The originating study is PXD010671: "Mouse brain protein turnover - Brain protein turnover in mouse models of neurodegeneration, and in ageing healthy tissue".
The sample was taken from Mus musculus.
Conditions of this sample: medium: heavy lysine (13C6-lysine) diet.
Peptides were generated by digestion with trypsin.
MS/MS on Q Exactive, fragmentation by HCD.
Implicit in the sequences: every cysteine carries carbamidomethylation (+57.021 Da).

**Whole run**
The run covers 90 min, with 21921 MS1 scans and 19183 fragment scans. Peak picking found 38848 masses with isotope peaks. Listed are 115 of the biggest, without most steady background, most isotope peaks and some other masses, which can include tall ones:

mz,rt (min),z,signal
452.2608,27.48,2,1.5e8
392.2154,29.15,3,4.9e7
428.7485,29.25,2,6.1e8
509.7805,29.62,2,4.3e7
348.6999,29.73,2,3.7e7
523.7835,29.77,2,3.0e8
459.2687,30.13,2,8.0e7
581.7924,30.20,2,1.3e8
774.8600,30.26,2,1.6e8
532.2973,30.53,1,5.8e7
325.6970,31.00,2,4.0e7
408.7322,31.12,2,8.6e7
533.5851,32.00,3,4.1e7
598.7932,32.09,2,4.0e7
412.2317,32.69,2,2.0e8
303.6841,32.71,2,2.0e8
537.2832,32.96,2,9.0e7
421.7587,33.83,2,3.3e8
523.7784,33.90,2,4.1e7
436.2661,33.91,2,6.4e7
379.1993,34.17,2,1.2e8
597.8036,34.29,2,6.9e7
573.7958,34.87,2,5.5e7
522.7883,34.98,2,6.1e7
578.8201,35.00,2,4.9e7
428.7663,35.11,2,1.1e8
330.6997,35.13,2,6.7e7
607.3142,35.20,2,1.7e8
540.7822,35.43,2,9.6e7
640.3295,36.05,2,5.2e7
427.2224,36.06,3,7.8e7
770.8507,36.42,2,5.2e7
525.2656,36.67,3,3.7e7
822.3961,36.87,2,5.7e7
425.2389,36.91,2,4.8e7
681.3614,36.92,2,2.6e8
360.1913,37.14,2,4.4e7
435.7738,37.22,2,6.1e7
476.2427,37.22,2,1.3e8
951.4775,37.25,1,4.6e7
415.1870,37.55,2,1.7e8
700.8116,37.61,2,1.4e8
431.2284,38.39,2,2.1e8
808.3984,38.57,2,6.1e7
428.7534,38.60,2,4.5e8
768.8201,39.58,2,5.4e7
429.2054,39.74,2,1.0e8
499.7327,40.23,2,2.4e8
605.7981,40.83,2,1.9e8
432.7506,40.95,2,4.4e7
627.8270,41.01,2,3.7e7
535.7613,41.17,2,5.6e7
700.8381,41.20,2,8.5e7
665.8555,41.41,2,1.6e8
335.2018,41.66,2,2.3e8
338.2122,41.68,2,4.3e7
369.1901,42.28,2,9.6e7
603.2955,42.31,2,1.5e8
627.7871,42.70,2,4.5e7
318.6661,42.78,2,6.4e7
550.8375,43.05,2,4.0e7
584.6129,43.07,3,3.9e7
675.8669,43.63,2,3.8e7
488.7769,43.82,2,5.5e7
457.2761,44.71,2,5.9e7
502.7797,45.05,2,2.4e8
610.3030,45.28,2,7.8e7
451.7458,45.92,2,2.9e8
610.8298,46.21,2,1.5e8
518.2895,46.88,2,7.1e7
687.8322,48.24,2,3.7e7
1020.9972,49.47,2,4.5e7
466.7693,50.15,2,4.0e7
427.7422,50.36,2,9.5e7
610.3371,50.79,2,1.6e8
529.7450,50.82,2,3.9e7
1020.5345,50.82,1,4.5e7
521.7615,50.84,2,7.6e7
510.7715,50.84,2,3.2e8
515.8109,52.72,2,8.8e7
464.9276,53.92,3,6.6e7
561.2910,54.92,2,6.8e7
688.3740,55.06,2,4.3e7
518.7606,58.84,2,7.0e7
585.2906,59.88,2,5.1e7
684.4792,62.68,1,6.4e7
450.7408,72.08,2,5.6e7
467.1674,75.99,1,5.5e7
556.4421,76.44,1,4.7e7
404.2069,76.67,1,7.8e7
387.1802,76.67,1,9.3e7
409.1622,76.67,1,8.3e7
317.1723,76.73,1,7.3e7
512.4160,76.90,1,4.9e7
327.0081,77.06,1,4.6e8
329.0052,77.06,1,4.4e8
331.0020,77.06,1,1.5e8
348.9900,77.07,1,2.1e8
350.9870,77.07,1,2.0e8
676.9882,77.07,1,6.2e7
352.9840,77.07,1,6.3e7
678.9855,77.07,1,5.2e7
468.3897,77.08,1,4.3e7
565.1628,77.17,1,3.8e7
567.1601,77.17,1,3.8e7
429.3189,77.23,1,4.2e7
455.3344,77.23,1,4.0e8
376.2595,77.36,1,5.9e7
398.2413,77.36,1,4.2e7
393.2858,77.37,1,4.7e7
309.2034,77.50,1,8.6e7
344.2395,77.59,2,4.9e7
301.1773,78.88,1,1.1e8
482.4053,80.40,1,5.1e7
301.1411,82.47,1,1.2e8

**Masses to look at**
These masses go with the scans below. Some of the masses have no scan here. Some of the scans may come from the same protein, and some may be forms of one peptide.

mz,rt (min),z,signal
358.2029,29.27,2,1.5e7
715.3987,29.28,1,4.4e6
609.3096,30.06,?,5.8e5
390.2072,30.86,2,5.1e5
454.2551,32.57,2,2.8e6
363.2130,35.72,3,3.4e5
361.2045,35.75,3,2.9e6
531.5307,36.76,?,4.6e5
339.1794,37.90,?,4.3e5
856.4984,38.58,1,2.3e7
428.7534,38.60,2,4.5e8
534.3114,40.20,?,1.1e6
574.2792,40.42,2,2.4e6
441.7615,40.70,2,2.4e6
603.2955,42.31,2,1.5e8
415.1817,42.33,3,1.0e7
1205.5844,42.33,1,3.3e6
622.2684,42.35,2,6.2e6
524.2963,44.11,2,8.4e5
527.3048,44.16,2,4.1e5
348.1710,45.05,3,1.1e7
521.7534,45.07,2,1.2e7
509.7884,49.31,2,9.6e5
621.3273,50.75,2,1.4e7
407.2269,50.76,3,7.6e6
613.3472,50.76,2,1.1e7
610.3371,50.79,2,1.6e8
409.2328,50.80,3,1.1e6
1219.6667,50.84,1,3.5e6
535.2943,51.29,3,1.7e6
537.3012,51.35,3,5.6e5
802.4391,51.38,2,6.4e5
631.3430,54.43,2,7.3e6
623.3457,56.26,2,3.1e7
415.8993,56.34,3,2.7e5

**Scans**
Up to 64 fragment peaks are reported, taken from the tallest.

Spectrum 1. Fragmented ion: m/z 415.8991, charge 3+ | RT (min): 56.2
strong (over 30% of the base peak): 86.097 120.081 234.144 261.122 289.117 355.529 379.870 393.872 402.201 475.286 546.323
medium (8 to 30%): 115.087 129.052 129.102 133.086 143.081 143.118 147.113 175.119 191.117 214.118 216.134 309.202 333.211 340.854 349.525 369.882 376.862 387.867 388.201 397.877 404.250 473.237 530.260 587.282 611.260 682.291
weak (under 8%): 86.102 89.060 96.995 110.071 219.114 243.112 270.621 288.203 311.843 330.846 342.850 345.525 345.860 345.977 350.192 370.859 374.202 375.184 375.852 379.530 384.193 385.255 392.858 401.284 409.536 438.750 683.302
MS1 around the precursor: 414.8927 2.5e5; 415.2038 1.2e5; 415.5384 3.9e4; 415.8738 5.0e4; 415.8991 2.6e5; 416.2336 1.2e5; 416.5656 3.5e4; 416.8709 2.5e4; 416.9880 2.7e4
ID: (+26.02)-DFLAGGIAAAVSK
ID confidence: 90%
Alternatives: none in contention
Protein: ADP/ATP translocase 1 (Slc25a4, P48962)
Identified fragments: imm. L/I (86.097), int(AA-CO) (115.087), imm. F (120.081), y1-H2O (129.102), int(AA) (143.081), y1 (147.113), int(AAA) (214.118), y2-H2O (216.134), y2 (234.144), a2 (261.122), b2 (289.117), y3 (333.211), a3 (374.202), b3-H2O (384.193), b3 (402.201), y4 (404.250), b4 (473.237), y5 (475.286), b5 (530.260), y6 (546.323), b6 (587.282)

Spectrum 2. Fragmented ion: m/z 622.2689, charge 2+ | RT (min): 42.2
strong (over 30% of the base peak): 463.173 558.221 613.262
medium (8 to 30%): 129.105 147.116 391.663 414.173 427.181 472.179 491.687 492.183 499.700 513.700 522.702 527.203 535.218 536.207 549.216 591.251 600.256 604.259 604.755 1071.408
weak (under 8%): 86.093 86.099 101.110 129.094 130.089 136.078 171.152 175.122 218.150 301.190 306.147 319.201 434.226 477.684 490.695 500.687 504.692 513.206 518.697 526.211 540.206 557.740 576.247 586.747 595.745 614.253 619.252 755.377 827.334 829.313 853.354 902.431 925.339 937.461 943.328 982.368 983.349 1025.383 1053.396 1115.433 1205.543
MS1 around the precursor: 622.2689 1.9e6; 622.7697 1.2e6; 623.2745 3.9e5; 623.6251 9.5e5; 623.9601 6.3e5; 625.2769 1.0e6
ID: AAYFGVYDTAK + a calcium ion in place of two protons (+37.947 Da) (site open)
ID confidence: 75%
Alternatives: none in contention
Protein: ADP/ATP translocase 1 (Slc25a4, P48962), if the peptide is right
Identified fragments: y1-H2O (129.105), y1-NH3 (130.089), imm. Y (136.078), y1 (147.116), y2 (218.150), y3-H2O (301.190), b3 (306.147), y3 (319.201), y4 (472.179), y10²⁺ (586.747), prec-H2O²⁺ (613.262), b8 (925.339)

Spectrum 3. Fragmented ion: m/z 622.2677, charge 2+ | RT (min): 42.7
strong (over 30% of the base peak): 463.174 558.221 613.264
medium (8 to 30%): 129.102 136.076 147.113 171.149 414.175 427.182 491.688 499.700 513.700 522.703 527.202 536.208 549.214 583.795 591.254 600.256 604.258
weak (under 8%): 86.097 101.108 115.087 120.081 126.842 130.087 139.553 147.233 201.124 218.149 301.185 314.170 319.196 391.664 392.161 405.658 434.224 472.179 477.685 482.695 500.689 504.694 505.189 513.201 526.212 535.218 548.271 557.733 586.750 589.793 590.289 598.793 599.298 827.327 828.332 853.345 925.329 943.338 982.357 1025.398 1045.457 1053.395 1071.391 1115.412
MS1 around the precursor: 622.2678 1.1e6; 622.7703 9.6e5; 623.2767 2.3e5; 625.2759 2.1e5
ID: AAYFGVYDTAK with a calcium ion in place of two protons (+37.947 Da); the site is not settled
ID confidence: 65%
Alternatives: none in contention
Protein: ADP/ATP translocase 1 (Slc25a4, P48962), if the peptide is right
Identified fragments: imm. K (101.108), a2 (115.087), imm. F (120.081), y1-H2O (129.102), y1-NH3 (130.087), imm. Y (136.076), y1 (147.113), y2-NH3 (201.124), y2 (218.149), y3-H2O (301.185), y3 (319.196), y4 (472.179), y10²⁺ (586.750), prec-H2O²⁺ (613.264), b8 (925.329)

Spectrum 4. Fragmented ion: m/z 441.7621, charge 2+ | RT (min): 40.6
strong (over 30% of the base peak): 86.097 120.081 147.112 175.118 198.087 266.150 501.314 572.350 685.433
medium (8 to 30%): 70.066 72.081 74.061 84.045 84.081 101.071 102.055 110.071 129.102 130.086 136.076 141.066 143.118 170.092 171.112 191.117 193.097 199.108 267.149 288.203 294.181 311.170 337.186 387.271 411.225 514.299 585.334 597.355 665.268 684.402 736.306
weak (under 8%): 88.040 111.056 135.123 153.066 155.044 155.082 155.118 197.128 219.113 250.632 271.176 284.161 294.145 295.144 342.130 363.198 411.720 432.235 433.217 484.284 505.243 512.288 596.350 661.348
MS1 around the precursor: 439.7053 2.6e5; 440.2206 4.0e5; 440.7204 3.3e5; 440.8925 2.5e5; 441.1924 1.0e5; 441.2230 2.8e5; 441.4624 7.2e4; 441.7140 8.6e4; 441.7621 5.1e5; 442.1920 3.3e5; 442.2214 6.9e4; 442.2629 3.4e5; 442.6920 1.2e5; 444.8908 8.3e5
ID: (+26.02)-GNLANVIR
ID confidence: 85%
Alternatives: none in contention
Protein: ADP/ATP translocase 1 (Slc25a4, P48962) (or a close relative)
Identified fragments: imm. V (72.081), b1 (84.045), imm. L/I (86.097), a2 (170.092), y1 (175.118), b2 (198.087), y2-NH3 (271.176), y2 (288.203), b3-NH3 (294.145), b3 (311.170), y3 (387.271), y4-NH3 (484.284), y4 (501.314), y5 (572.350), y6 (685.433)

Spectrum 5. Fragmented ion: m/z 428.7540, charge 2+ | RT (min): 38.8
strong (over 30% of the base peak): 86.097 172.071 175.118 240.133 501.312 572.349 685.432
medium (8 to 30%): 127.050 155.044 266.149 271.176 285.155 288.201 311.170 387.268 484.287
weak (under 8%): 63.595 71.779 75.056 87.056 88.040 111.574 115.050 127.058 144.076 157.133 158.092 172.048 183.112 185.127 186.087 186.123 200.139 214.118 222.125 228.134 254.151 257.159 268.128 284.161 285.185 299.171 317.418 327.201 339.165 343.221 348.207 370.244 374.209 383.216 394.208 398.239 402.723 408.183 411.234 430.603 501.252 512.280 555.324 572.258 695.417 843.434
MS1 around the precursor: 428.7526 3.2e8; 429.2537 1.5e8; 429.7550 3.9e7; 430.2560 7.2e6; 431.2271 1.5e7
Against scan 4, the neutral mass is about 26.02 Da lighter. The peaks in common include scan 4's y1, y2, y3, y4, y5 and y6. Shifted by that mass: that scan's b2 to 172.071, b3 to 285.155.
ID: GNLANVIR
ID confidence: 99%
Alternatives: none in contention
Protein: ADP/ATP translocase 1 (Slc25a4, P48962) (or a close relative)
Identified fragments: imm. L/I (86.097), imm. N (87.056), a2 (144.076), b2-NH3 (155.044), int(LA-CO) (157.133), y1-NH3 (158.092), b2 (172.071), y1 (175.118), int(LA) (185.127), int(AN) (186.087), int(NV-CO) (186.123), int(NL-CO) (200.139), int(NV) (214.118), int(NL) (228.134), a3 (257.159), b3-NH3 (268.128), y2-NH3 (271.176), b3 (285.155), y2 (288.201), int(NLA) (299.171), int(NVI) (327.201), b4-NH3 (339.165), y6²⁺ (343.221), y3-NH3 (370.244), y3 (387.268), int(LANV) (398.239), y4-NH3 (484.287), y4 (501.312), y5-NH3 (555.324), y5 (572.349), y6 (685.432)

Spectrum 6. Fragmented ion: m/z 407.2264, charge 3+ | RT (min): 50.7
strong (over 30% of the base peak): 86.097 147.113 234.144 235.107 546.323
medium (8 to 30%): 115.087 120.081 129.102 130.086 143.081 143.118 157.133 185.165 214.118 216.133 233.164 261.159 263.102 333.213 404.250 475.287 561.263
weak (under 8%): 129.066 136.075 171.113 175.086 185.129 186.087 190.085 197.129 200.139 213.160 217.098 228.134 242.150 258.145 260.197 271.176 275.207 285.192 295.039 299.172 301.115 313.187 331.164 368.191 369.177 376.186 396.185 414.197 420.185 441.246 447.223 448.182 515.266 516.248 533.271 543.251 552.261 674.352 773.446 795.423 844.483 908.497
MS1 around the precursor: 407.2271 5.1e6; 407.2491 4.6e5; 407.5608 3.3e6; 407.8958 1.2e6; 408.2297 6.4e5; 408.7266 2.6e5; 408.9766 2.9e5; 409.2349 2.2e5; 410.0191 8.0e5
Compared with scan 1, this peptide measures about 26.02 Da lighter. The peaks in common include that scan's y1, y2, y3, y4, y5 and y6. Shifted by that mass: scan 1's b2 to 263.102, b3 to 376.186, b4 to 447.223, b6 to 561.263.
ID: DFLAGGIAAAVSK
ID confidence: 99%
Alternatives: none in contention
Protein: ADP/ATP translocase 1 (Slc25a4, P48962)
Identified fragments: imm. L/I (86.097), int(AA-CO) (115.087), imm. F (120.081), int(AG) (129.066), y1-H2O (129.102), y1-NH3 (130.086), int(AA) (143.081), int(GI-CO) (143.118), y1 (147.113), int(LA-CO) (157.133), int(GI) (171.113), int(LA) (185.129), int(AGG) (186.087), int(AAA) (214.118), y2-H2O (216.133), int(GGI) (228.134), int(FL-CO) (233.164), y2 (234.144), a2 (235.107), int(LAG) (242.150), int(AVS) (258.145), int(FL) (261.159), b2 (263.102), int(LAGG) (299.172), int(GIAA) (313.187), y3 (333.213), b3 (376.186), y4 (404.250), b4 (447.223), y5 (475.287), a6 (533.271), b6-H2O (543.251), y6 (546.323), b6 (561.263), b7 (674.352), y9 (773.446), y10 (844.483)

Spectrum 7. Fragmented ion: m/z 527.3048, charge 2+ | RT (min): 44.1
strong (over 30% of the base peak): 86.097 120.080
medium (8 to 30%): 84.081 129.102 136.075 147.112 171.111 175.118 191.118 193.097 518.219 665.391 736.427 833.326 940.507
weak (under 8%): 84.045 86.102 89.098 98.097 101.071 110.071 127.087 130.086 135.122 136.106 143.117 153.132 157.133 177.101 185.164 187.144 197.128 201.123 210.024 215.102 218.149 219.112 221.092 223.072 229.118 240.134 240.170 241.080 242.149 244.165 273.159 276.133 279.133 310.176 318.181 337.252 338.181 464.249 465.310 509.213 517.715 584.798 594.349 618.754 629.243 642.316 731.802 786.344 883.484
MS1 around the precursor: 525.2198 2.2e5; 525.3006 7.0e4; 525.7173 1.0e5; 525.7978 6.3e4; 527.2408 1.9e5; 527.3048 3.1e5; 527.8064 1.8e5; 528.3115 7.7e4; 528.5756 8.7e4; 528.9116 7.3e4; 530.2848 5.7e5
ID: IGFAAEQLAK(+6.02)
ID confidence: 99%
Alternatives: none in contention
Protein: Dolichyl-diphosphooligosaccharide--protein glycosyltransferase subunit TUSC3 (Tusc3, Q8BTV1)
Identified fragments: imm. E-H2O (84.045), imm. L/I (86.097), imm. Q (101.071), imm. F (120.080), y1-H2O (135.122), y1-NH3 (136.106), a2 (143.117), y1 (153.132), b2 (171.111), int(FA-CO) (191.118), int(FA) (219.112), int(QL) (242.149), int(GFA) (276.133), b3 (318.181), y3 (337.252), y4 (465.310), y5 (594.349), y6 (665.391), y7 (736.427), y8 (883.484), y9 (940.507)

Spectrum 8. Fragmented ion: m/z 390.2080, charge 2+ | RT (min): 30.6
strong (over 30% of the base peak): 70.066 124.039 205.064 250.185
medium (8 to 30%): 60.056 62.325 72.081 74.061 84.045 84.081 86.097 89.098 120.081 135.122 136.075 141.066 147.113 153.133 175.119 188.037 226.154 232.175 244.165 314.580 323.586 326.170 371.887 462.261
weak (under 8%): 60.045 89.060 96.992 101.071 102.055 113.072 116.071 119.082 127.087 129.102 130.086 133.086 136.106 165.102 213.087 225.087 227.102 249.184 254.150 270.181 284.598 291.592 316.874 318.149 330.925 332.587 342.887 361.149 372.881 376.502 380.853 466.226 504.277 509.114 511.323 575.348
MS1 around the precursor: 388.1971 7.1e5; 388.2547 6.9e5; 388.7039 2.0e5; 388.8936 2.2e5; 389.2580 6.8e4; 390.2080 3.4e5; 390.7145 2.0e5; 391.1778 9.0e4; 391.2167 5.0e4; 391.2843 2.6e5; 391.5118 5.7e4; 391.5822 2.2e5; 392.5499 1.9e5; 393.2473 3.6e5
ID: GM(+15.99)LPDPK(+6.02)
ID confidence: 98%
Alternatives: none in contention
Protein: ADP/ATP translocase 1 (Slc25a4, P48962) (or a close relative)
Identified fragments: imm. P (70.066), imm. L/I (86.097), y1-H2O (135.122), y1-NH3 (136.106), b2-CH4SO (141.066), y1 (153.133), b2 (205.064), y2-H2O (232.175), y2 (250.185), b3-CH4SO (254.150), b3 (318.149), int(LPD) (326.170), y4 (462.261), b5-CH4SO (466.226), y5 (575.348)

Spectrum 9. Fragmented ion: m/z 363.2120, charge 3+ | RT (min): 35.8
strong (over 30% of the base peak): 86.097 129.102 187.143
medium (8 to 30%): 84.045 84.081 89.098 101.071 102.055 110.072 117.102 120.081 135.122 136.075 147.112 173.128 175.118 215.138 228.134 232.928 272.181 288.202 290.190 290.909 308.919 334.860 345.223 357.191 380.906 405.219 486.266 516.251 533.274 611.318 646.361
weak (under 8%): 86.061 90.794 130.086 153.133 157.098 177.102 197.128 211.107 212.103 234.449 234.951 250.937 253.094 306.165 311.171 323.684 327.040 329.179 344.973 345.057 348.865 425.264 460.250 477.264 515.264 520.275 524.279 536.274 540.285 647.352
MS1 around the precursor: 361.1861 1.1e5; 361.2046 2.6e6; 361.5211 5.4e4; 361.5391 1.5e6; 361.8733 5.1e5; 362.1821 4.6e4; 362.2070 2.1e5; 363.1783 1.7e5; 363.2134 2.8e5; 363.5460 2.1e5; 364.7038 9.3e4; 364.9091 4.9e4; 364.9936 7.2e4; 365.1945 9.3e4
ID: VQTLLQDHK(+6.02)
ID confidence: 99%
Alternatives: none in contention
Protein: Mitochondrial nicotinamide adenine dinucleotide transporter SLC25A51 (Slc25a51, Q5HZI9)
Identified fragments: imm. Q-NH3 (84.045), imm. L/I (86.097), imm. Q (101.071), imm. H (110.072), y1-H2O (135.122), y1 (153.133), b2-NH3 (211.107), b2 (228.134), y2-H2O (272.181), y2 (290.190), b3-H2O (311.171), y5²⁺ (323.684), b3 (329.179), y3 (405.219), y8-NH3²⁺ (486.266), y4-H2O (515.264), y4-NH3 (516.251), y4 (533.274), y5 (646.361)

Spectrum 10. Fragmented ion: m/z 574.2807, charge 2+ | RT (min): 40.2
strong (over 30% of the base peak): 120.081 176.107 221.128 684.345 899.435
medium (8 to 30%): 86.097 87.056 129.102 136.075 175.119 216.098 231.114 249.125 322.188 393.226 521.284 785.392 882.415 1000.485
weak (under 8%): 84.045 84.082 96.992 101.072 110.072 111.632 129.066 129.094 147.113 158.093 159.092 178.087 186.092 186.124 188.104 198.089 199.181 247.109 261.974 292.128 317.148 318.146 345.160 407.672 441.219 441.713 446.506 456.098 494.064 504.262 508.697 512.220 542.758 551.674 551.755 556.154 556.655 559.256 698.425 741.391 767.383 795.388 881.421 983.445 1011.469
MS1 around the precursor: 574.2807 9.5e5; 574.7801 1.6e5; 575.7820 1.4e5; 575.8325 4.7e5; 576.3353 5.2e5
ID: FTNTYQAFR
ID confidence: 99%
Alternatives: none in contention
Protein: Mitochondrial nicotinamide adenine dinucleotide transporter SLC25A51 (Slc25a51, Q5HZI9)
Identified fragments: imm. Q-NH3 (84.045), imm. N (87.056), imm. Q (101.072), imm. F (120.081), imm. Y (136.075), y1-NH3 (158.093), y1 (175.119), int(TN-CO) (188.104), int(TN-H2O) (198.089), int(TN) (216.098), a2 (221.128), b2-H2O (231.114), b2 (249.125), int(YQ) (292.128), int(TNT) (317.148), y2 (322.188), b3-H2O (345.160), y3 (393.226), y7-H2O²⁺ (441.219), y7-NH3²⁺ (441.713), y4-NH3 (504.262), y4 (521.284), y5 (684.345), y6-H2O (767.383), y6 (785.392), y7-H2O (881.421), y7-NH3 (882.415), y7 (899.435), y8 (1000.485)

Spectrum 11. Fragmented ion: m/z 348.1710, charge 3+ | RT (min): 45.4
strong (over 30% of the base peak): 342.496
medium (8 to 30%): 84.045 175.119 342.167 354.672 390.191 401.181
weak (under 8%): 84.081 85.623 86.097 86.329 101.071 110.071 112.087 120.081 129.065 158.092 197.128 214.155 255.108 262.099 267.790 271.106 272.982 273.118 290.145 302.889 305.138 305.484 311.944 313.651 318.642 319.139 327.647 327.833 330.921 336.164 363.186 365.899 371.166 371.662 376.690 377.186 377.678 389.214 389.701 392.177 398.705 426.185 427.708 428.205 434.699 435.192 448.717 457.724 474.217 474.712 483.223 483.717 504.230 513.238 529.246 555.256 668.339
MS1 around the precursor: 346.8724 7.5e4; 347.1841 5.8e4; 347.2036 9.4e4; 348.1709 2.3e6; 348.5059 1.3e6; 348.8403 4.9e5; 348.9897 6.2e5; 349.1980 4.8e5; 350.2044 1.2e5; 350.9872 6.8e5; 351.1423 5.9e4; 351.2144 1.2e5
ID: QIFLGGVDR with a calcium ion in place of two protons (+37.947 Da); the site is not settled
ID confidence: 90%
Alternatives: none in contention
Protein: ADP/ATP translocase 1 (Slc25a4, P48962)
Identified fragments: imm. Q-NH3 (84.045), imm. L/I (86.097), a1 (101.071), imm. R-NH3 (112.087), imm. F (120.081), y1-NH3 (158.092), y1 (175.119), a2 (214.155), y5-H2O²⁺ (262.099), y7³⁺ (267.790), y5²⁺ (271.106), y8³⁺ (305.484), y6-H2O²⁺ (318.642), y6²⁺ (327.647), prec-H2O³⁺ (342.167), prec-NH3³⁺ (342.496), b3 (389.214), y7-H2O²⁺ (392.177), y7²⁺ (401.181), y8-H2O²⁺ (448.717), y8²⁺ (457.724)

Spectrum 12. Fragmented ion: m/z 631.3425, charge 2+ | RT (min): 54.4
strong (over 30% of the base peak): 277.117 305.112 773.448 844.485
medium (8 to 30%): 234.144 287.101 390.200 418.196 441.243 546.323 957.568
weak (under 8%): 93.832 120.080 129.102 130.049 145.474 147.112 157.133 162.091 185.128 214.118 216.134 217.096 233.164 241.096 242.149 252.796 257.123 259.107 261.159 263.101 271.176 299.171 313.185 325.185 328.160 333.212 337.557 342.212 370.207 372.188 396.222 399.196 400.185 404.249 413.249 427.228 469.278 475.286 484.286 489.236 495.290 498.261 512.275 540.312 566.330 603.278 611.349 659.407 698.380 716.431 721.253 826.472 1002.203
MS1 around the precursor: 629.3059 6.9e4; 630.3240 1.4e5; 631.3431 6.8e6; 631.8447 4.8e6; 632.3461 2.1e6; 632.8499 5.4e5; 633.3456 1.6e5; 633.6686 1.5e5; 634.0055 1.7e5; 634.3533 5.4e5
Compared with scan 6, the neutral mass is about 42.01 Da heavier. Shared peaks include that scan's y1, y2, y3, y4, y5, y6, y9 and y10. Shifted by that mass: that scan's b2 to 305.112, b3 to 418.196, b4 to 489.236, b6 to 603.278.
ID: (+42.01)-DFLAGGIAAAVSK
ID confidence: 80%
Alternatives: none in contention
Protein: ADP/ATP translocase 1 (Slc25a4, P48962), if the peptide is right
Identified fragments: imm. F (120.080), y1-H2O (129.102), a1 (130.049), y1 (147.112), int(LA-CO) (157.133), int(LA) (185.128), int(AAA) (214.118), y2-H2O (216.134), int(FL-CO) (233.164), y2 (234.144), int(LAG) (242.149), int(FL) (261.159), a2 (277.117), b2-H2O (287.101), int(LAGG) (299.171), b2 (305.112), int(GIAA) (313.185), y3 (333.212), a3 (390.200), b3-H2O (400.185), y4 (404.249), b3 (418.196), y5 (475.286), b4 (489.236), y6 (546.323), b6 (603.278), y7 (659.407), y8 (716.431), y9 (773.448), y10-H2O (826.472), y10 (844.485), y11 (957.568)

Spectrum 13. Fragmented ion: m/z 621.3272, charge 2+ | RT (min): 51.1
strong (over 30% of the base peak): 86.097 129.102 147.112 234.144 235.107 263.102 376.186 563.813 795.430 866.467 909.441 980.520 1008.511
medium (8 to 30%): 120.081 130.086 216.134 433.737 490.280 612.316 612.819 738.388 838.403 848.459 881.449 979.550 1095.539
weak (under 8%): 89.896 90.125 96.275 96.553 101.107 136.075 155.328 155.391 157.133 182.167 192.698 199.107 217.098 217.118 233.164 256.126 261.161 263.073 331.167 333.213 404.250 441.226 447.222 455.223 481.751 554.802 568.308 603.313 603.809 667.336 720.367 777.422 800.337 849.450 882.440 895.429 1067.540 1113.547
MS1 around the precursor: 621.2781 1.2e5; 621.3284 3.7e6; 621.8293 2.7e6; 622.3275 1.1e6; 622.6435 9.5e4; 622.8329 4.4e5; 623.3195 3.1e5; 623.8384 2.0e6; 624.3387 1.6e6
ID: not identified

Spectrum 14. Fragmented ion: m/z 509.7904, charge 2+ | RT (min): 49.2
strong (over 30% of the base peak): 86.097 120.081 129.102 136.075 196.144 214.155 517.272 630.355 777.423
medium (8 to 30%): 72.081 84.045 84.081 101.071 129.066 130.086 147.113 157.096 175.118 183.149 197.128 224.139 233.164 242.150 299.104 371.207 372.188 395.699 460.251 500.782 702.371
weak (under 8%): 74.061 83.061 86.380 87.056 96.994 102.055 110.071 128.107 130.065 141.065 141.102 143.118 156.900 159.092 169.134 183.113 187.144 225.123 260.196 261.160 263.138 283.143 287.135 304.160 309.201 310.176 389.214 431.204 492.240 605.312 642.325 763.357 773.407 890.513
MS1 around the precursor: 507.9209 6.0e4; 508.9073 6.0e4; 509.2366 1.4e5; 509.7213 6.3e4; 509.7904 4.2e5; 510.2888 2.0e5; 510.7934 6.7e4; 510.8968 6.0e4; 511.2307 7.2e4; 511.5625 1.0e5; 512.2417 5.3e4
ID: unknown

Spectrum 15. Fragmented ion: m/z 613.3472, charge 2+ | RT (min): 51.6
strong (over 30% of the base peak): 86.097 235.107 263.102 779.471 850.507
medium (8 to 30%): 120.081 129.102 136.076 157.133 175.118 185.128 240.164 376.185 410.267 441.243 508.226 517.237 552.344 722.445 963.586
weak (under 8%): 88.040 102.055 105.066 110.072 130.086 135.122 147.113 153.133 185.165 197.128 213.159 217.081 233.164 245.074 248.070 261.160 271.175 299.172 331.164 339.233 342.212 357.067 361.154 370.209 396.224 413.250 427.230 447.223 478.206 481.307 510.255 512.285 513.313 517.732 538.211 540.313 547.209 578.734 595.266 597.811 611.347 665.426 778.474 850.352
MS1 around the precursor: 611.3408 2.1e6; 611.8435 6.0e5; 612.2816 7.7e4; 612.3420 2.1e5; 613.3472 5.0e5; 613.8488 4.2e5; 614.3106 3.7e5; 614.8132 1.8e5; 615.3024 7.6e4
Against scan 6, this peptide measures about 6.02 Da heavier. Shared peaks include that scan's b2, b3 and b4. Moved by the same mass: that scan's y1 to 153.133, y2 to 240.164, y3 to 339.233, y4 to 410.267, y5 to 481.307.
ID: DFLAGGIAAAVSK(+6.02)
ID confidence: 99%
Alternatives: none in contention
Protein: ADP/ATP translocase 1 (Slc25a4, P48962)
Identified fragments: imm. L/I (86.097), a1 (88.040), imm. F (120.081), y1-H2O (135.122), y1 (153.133), int(LA-CO) (157.133), int(LA) (185.128), int(FL-CO) (233.164), a2 (235.107), y2 (240.164), int(FL) (261.160), b2 (263.102), int(LAGG) (299.172), y3 (339.233), b3 (376.185), y4 (410.267), b4 (447.223), y5 (481.307), y6 (552.344), y7 (665.426), y8 (722.445), y9 (779.471), y10 (850.507), y11 (963.586)

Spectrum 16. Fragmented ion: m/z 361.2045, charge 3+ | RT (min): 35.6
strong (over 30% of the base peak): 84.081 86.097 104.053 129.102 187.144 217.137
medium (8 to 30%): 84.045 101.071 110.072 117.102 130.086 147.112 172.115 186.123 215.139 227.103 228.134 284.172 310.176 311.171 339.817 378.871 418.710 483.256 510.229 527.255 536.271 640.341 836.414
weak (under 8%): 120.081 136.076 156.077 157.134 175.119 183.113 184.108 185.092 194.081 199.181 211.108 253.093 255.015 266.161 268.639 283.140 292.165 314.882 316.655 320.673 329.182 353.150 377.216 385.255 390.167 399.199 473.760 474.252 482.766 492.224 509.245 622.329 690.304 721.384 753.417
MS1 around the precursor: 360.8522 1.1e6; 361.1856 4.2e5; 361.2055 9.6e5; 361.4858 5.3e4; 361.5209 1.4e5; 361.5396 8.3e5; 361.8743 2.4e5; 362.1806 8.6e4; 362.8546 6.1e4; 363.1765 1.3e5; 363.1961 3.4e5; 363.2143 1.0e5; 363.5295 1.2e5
Relative to scan 9, the neutral mass is about 6.02 Da lighter. Shared peaks include that scan's b2 and b3. Shifted by that mass: scan 9's y1 to 147.112, y2 to 284.172, y3 to 399.199, y4 to 527.255, y5 to 640.341.
ID: VQTLLQDHK
ID confidence: 99%
Alternatives: none in contention
Protein: Mitochondrial nicotinamide adenine dinucleotide transporter SLC25A51 (Slc25a51, Q5HZI9)
Identified fragments: imm. Q-NH3 (84.045), imm. K-NH3 (84.081), imm. L/I (86.097), imm. Q (101.071), imm. H (110.072), y1-H2O (129.102), y1-NH3 (130.086), y1 (147.112), b2-NH3 (211.108), b2 (228.134), y2-H2O (266.161), y2 (284.172), b3-H2O (311.171), y5²⁺ (320.673), b3 (329.182), y6²⁺ (377.216), y3 (399.199), y8-H2O²⁺ (482.766), y8-NH3²⁺ (483.256), y4-H2O (509.245), y4-NH3 (510.229), y4 (527.255), y5-H2O (622.329), y5 (640.341), y6 (753.417)

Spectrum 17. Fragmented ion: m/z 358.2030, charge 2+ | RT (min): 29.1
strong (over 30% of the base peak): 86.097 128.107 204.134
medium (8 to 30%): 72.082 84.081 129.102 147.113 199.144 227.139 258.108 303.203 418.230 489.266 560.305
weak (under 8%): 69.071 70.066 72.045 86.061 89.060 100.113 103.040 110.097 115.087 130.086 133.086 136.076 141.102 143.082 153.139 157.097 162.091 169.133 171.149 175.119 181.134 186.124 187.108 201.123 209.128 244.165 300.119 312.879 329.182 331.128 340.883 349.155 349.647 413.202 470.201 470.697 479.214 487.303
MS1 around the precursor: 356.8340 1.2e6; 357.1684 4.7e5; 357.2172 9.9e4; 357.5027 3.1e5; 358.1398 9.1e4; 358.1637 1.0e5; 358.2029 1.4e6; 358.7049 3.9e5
ID: (+42.01)-LAADVGK
ID confidence: 90%
Alternatives: none in contention
Protein: ADP/ATP translocase 1 (Slc25a4, P48962) (or a close relative)
Identified fragments: imm. V (72.082), imm. K-NH3 (84.081), imm. L/I (86.097), int(AA-CO) (115.087), a1 (128.107), y1-H2O (129.102), y1-NH3 (130.086), int(AA) (143.082), y1 (147.113), int(VG) (157.097), y2-H2O (186.124), y2-NH3 (187.108), a2 (199.144), y2 (204.134), b2-H2O (209.128), b2 (227.139), int(AAD) (258.108), y3 (303.203), b4 (413.202), y4 (418.230), y5 (489.266), y6 (560.305)

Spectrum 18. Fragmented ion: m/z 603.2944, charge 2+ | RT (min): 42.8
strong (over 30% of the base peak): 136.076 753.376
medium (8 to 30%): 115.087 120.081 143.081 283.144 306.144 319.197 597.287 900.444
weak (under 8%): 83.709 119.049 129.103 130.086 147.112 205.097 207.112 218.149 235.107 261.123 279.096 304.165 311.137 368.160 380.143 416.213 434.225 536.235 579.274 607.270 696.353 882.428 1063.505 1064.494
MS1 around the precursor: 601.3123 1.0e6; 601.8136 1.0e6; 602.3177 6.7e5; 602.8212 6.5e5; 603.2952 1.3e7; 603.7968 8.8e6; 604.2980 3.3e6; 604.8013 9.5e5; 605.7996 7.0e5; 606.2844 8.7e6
ID: AAYFGVYDTAK
ID confidence: 99%
Alternatives: none in contention
Protein: ADP/ATP translocase 1 (Slc25a4, P48962)
Identified fragments: a2 (115.087), imm. F (120.081), y1-H2O (129.103), y1-NH3 (130.086), imm. Y (136.076), b2 (143.081), y1 (147.112), int(FG) (205.097), int(AY-CO) (207.112), y2 (218.149), int(AY) (235.107), int(YD) (279.096), int(YF-CO) (283.144), int(FGV) (304.165), b3 (306.144), int(YF) (311.137), y3 (319.197), int(YFG) (368.160), int(YDT) (380.143), y4-H2O (416.213), y4 (434.225), y5-H2O (579.274), y5 (597.287), y6 (696.353), y7 (753.376), y8-H2O (882.428), y8 (900.444), y9 (1063.505)

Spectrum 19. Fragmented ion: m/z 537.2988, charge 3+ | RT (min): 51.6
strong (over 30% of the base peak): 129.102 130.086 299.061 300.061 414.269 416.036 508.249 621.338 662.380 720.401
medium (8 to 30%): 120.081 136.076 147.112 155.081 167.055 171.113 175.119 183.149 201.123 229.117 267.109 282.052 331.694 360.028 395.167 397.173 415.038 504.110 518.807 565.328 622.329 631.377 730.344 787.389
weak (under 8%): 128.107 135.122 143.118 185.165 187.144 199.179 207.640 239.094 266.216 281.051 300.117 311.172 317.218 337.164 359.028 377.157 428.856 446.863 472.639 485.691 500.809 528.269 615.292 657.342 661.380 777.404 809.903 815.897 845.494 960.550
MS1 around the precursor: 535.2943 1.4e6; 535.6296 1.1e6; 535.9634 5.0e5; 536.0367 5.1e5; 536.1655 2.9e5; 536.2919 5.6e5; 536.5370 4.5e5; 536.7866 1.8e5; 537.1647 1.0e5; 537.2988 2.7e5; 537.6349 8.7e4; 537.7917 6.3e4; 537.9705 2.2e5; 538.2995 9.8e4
ID: HEQILVLDPPSDLK(+6.02)
ID confidence: 99%
Alternatives: none in contention
Protein: Vesicle-associated membrane protein-associated protein A (Vapa, Q9WV55)
Identified fragments: y1-H2O (135.122), y2 (266.216), b2 (267.109), int(PSD) (300.117), b5²⁺ (311.172), y6²⁺ (331.694), b3-H2O (377.157), b3 (395.167), int(DPPS) (397.173), b4 (508.249), y5 (565.328), b5 (621.338), y6 (662.380), b6 (720.401), y7 (777.404)

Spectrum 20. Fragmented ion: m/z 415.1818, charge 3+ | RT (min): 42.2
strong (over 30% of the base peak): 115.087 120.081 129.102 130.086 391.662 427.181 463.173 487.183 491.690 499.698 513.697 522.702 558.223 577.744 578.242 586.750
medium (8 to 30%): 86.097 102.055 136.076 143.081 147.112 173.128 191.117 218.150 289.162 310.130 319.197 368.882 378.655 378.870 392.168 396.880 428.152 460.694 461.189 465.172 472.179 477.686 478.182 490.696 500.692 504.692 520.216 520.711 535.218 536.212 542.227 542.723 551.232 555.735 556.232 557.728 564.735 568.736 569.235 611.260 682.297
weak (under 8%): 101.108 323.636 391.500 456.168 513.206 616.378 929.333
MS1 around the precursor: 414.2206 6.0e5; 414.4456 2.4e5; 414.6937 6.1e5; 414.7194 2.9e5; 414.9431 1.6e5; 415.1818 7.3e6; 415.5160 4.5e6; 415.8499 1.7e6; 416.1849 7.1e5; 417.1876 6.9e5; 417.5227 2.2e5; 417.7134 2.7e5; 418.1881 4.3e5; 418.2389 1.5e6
Relative to scan 18, the neutral mass is about 37.95 Da heavier. The peaks in common include that scan's b2, y1, y2 and y3.
ID: AAYFGVYDTAK and a calcium ion in place of two protons (+37.947 Da), position not fixed by the fragments
ID confidence: 90%
Alternatives: none in contention
Protein: ADP/ATP translocase 1 (Slc25a4, P48962)
Identified fragments: imm. K (101.108), a2 (115.087), imm. F (120.081), y1-H2O (129.102), y1-NH3 (130.086), imm. Y (136.076), b2 (143.081), y1 (147.112), y2 (218.150), y3 (319.197), y10³⁺ (391.500), y8-H2O²⁺ (460.694), y8-NH3²⁺ (461.189), y9-H2O²⁺ (542.227), y9-NH3²⁺ (542.723), y9²⁺ (551.232), y10-H2O²⁺ (577.744), y10-NH3²⁺ (578.242), y10²⁺ (586.750)

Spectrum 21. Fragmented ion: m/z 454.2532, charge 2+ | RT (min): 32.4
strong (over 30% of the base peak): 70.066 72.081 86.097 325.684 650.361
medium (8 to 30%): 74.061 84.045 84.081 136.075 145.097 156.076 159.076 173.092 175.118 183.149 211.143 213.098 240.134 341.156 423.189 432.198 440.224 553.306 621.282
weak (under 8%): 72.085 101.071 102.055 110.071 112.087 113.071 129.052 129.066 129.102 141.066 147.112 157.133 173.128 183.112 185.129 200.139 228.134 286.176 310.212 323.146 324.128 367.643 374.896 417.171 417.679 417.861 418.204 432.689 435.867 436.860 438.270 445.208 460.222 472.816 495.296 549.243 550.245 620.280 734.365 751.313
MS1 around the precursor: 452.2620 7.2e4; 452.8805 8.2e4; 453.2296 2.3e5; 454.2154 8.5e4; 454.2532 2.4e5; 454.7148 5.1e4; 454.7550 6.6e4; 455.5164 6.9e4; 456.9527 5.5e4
ID: ASVPLVQGH
ID confidence: 99%
Alternatives: none in contention
Protein: Pyridoxal phosphate homeostasis protein (Plpbp, Q9Z2Y8)
Identified fragments: imm. P (70.066), imm. V (72.081), imm. Q-NH3 (84.045), imm. L/I (86.097), imm. Q (101.071), imm. H (110.071), b2-H2O (141.066), y1 (156.076), b2 (159.076), int(PL-CO) (183.149), int(VQ-CO) (200.139), int(PL) (211.143), y2 (213.098), int(VQ) (228.134), b3-H2O (240.134), int(VPL) (310.212), y3-H2O (323.146), y3-NH3 (324.128), y6²⁺ (325.684), y3 (341.156), int(PLVQ) (438.270), y4 (440.224), y5 (553.306), y6 (650.361)
Another precursor seems to contribute: TALAMGADR (2+), giving b2 (173.092), y1 (175.118), b3 (286.176), y4 (418.204), y5 (549.243), y6 (620.280)

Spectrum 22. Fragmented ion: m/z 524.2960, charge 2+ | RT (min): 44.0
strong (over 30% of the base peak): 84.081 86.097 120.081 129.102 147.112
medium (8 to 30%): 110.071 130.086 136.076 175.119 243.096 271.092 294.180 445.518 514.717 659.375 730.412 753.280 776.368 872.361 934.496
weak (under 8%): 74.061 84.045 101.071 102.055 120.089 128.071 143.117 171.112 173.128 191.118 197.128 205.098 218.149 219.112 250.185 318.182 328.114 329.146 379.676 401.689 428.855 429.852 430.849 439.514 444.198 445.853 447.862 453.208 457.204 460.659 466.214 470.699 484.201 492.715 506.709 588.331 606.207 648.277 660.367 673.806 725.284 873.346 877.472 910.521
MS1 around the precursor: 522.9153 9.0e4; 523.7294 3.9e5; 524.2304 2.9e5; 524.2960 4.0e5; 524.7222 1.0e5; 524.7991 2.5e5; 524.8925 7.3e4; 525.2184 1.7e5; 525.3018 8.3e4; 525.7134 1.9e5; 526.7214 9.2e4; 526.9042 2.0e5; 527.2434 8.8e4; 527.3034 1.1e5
Against scan 7, this peptide measures about 6.02 Da lighter. The peaks in common include scan 7's b2 and b3. Shifted by that mass: scan 7's y1 to 147.112, y5 to 588.331, y6 to 659.375, y7 to 730.412, y8 to 877.472.
ID: IGFAAEQLAK
ID confidence: 99%
Alternatives: none in contention
Protein: Dolichyl-diphosphooligosaccharide--protein glycosyltransferase subunit TUSC3 (Tusc3, Q8BTV1)
Identified fragments: imm. E-H2O (84.045), imm. K-NH3 (84.081), imm. L/I (86.097), imm. Q (101.071), imm. E (102.055), imm. F (120.081), y1-H2O (129.102), y1-NH3 (130.086), a2 (143.117), y1 (147.112), b2 (171.112), int(FA-CO) (191.118), int(GF) (205.098), y2 (218.149), int(FA) (219.112), b3 (318.182), int(AEQ) (329.146), y5 (588.331), y6 (659.375), y7 (730.412), y8 (877.472), y9 (934.496)

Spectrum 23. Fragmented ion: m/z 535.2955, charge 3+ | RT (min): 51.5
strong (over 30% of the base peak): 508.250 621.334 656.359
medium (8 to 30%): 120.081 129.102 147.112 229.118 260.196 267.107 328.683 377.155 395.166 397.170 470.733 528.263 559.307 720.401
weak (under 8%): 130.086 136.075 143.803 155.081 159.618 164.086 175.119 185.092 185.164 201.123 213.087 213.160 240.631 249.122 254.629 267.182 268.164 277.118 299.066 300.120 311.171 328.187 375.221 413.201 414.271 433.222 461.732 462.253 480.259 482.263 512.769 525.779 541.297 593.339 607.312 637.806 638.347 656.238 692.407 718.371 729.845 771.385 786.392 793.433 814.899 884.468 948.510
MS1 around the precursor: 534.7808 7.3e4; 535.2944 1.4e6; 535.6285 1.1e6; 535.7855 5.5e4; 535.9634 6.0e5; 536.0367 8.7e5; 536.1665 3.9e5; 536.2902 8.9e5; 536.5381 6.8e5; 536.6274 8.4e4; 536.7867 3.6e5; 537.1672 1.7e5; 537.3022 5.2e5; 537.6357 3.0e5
Against scan 19, the neutral mass is about 6.01 Da lighter. The peaks in common include scan 19's b2, b3, b4, b5, b5²⁺ and b6. Shifted by that mass, divided by the ion's charge: scan 19's y5 to 559.307, y6 to 656.359, y6²⁺ to 328.683, y7 to 771.385.
ID: HEQILVLDPPSDLK
ID confidence: 99%
Alternatives: none in contention
Protein: Vesicle-associated membrane protein-associated protein A (Vapa, Q9WV55)
Identified fragments: y1-H2O (129.102), y1-NH3 (130.086), y1 (147.112), int(PS) (185.092), int(LV-CO) (185.164), int(LD-CO) (201.123), int(DP) (213.087), int(LV) (213.160), int(LD) (229.118), b4²⁺ (254.629), y2 (260.196), b2 (267.107), int(PSD) (300.120), b5²⁺ (311.171), int(VLD) (328.187), y6²⁺ (328.683), y3 (375.221), b3-H2O (377.155), b3 (395.166), int(DPPS) (397.170), int(PSDL) (413.201), y4 (462.253), b4 (508.250), y5-H2O (541.297), y5 (559.307), a5 (593.339), b5 (621.334), y6-H2O (638.347), y6 (656.359), a6 (692.407), b6 (720.401), y7 (771.385), y8 (884.468), b8 (948.510)

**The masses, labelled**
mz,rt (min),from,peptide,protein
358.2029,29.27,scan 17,(+42.01)-LAADVGK,Slc25a4 (or a close relative)
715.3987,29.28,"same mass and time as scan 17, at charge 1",(+42.01)-LAADVGK,Slc25a4 (or a close relative)
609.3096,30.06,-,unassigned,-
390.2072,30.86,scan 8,GM(+15.99)LPDPK(+6.02),Slc25a4 (or a close relative)
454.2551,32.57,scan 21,ASVPLVQGH,Plpbp
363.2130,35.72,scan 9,VQTLLQDHK(+6.02),Slc25a51
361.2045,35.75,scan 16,VQTLLQDHK,Slc25a51
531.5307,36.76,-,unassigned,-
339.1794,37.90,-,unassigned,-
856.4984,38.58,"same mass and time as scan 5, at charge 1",GNLANVIR,Slc25a4 (or a close relative)
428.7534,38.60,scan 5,GNLANVIR,Slc25a4 (or a close relative)
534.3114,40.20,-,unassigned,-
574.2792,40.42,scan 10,FTNTYQAFR,Slc25a51
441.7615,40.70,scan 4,(+26.02)-GNLANVIR,Slc25a4 (or a close relative)
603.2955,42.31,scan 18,AAYFGVYDTAK,Slc25a4
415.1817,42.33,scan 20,"AAYFGVYDTAK plus a calcium ion in place of two protons (+37.947 Da), site not determined",Slc25a4
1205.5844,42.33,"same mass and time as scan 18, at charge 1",AAYFGVYDTAK,Slc25a4
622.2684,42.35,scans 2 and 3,"AAYFGVYDTAK and a calcium ion in place of two protons (+37.947 Da), position not fixed by the fragments (uncertain)","Slc25a4, if the peptide is right"
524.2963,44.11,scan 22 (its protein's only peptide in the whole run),IGFAAEQLAK,Tusc3 (rests on one peptide)
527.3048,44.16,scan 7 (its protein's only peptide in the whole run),IGFAAEQLAK(+6.02),Tusc3 (rests on one peptide)
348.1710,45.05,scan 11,QIFLGGVDR with a calcium ion in place of two protons (+37.947 Da); the site is not settled,Slc25a4
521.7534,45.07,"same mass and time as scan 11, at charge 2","QIFLGGVDR, carrying a calcium ion in place of two protons (+37.947 Da) at an undetermined site",Slc25a4
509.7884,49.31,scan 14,unassigned,-
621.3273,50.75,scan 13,unassigned,-
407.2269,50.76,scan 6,DFLAGGIAAAVSK,Slc25a4
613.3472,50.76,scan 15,DFLAGGIAAAVSK(+6.02),Slc25a4
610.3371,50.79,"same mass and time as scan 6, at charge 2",DFLAGGIAAAVSK,Slc25a4
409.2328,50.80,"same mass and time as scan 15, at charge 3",DFLAGGIAAAVSK(+6.02),Slc25a4
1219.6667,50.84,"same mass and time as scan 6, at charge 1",DFLAGGIAAAVSK,Slc25a4
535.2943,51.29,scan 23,HEQILVLDPPSDLK,Vapa
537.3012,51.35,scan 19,HEQILVLDPPSDLK(+6.02),Vapa
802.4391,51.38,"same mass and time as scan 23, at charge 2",HEQILVLDPPSDLK,Vapa
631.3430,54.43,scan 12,(+42.01)-DFLAGGIAAAVSK (uncertain),"Slc25a4, if the peptide is right"
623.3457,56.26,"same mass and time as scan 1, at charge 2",(+26.02)-DFLAGGIAAAVSK,Slc25a4
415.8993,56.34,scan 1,(+26.02)-DFLAGGIAAAVSK,Slc25a4

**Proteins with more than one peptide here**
- Scans 1, 4, 5, 6, 8, 11, 15, 17, 18 and 20: 6 peptides of ADP/ATP translocase 1 (Slc25a4, P48962). These scans cover residues 11-23, 73-80, 97-105, 141-147 and 189-206 of its 298 residues. 3 of the peptides could also come from a close relative. Scans 2, 3 and 12 may belong here too.
- Scans 9, 10 and 16: 2 peptides of Mitochondrial nicotinamide adenine dinucleotide transporter SLC25A51 (Slc25a51, Q5HZI9). These scans cover residues 142-150 and 155-163 of its 298 residues.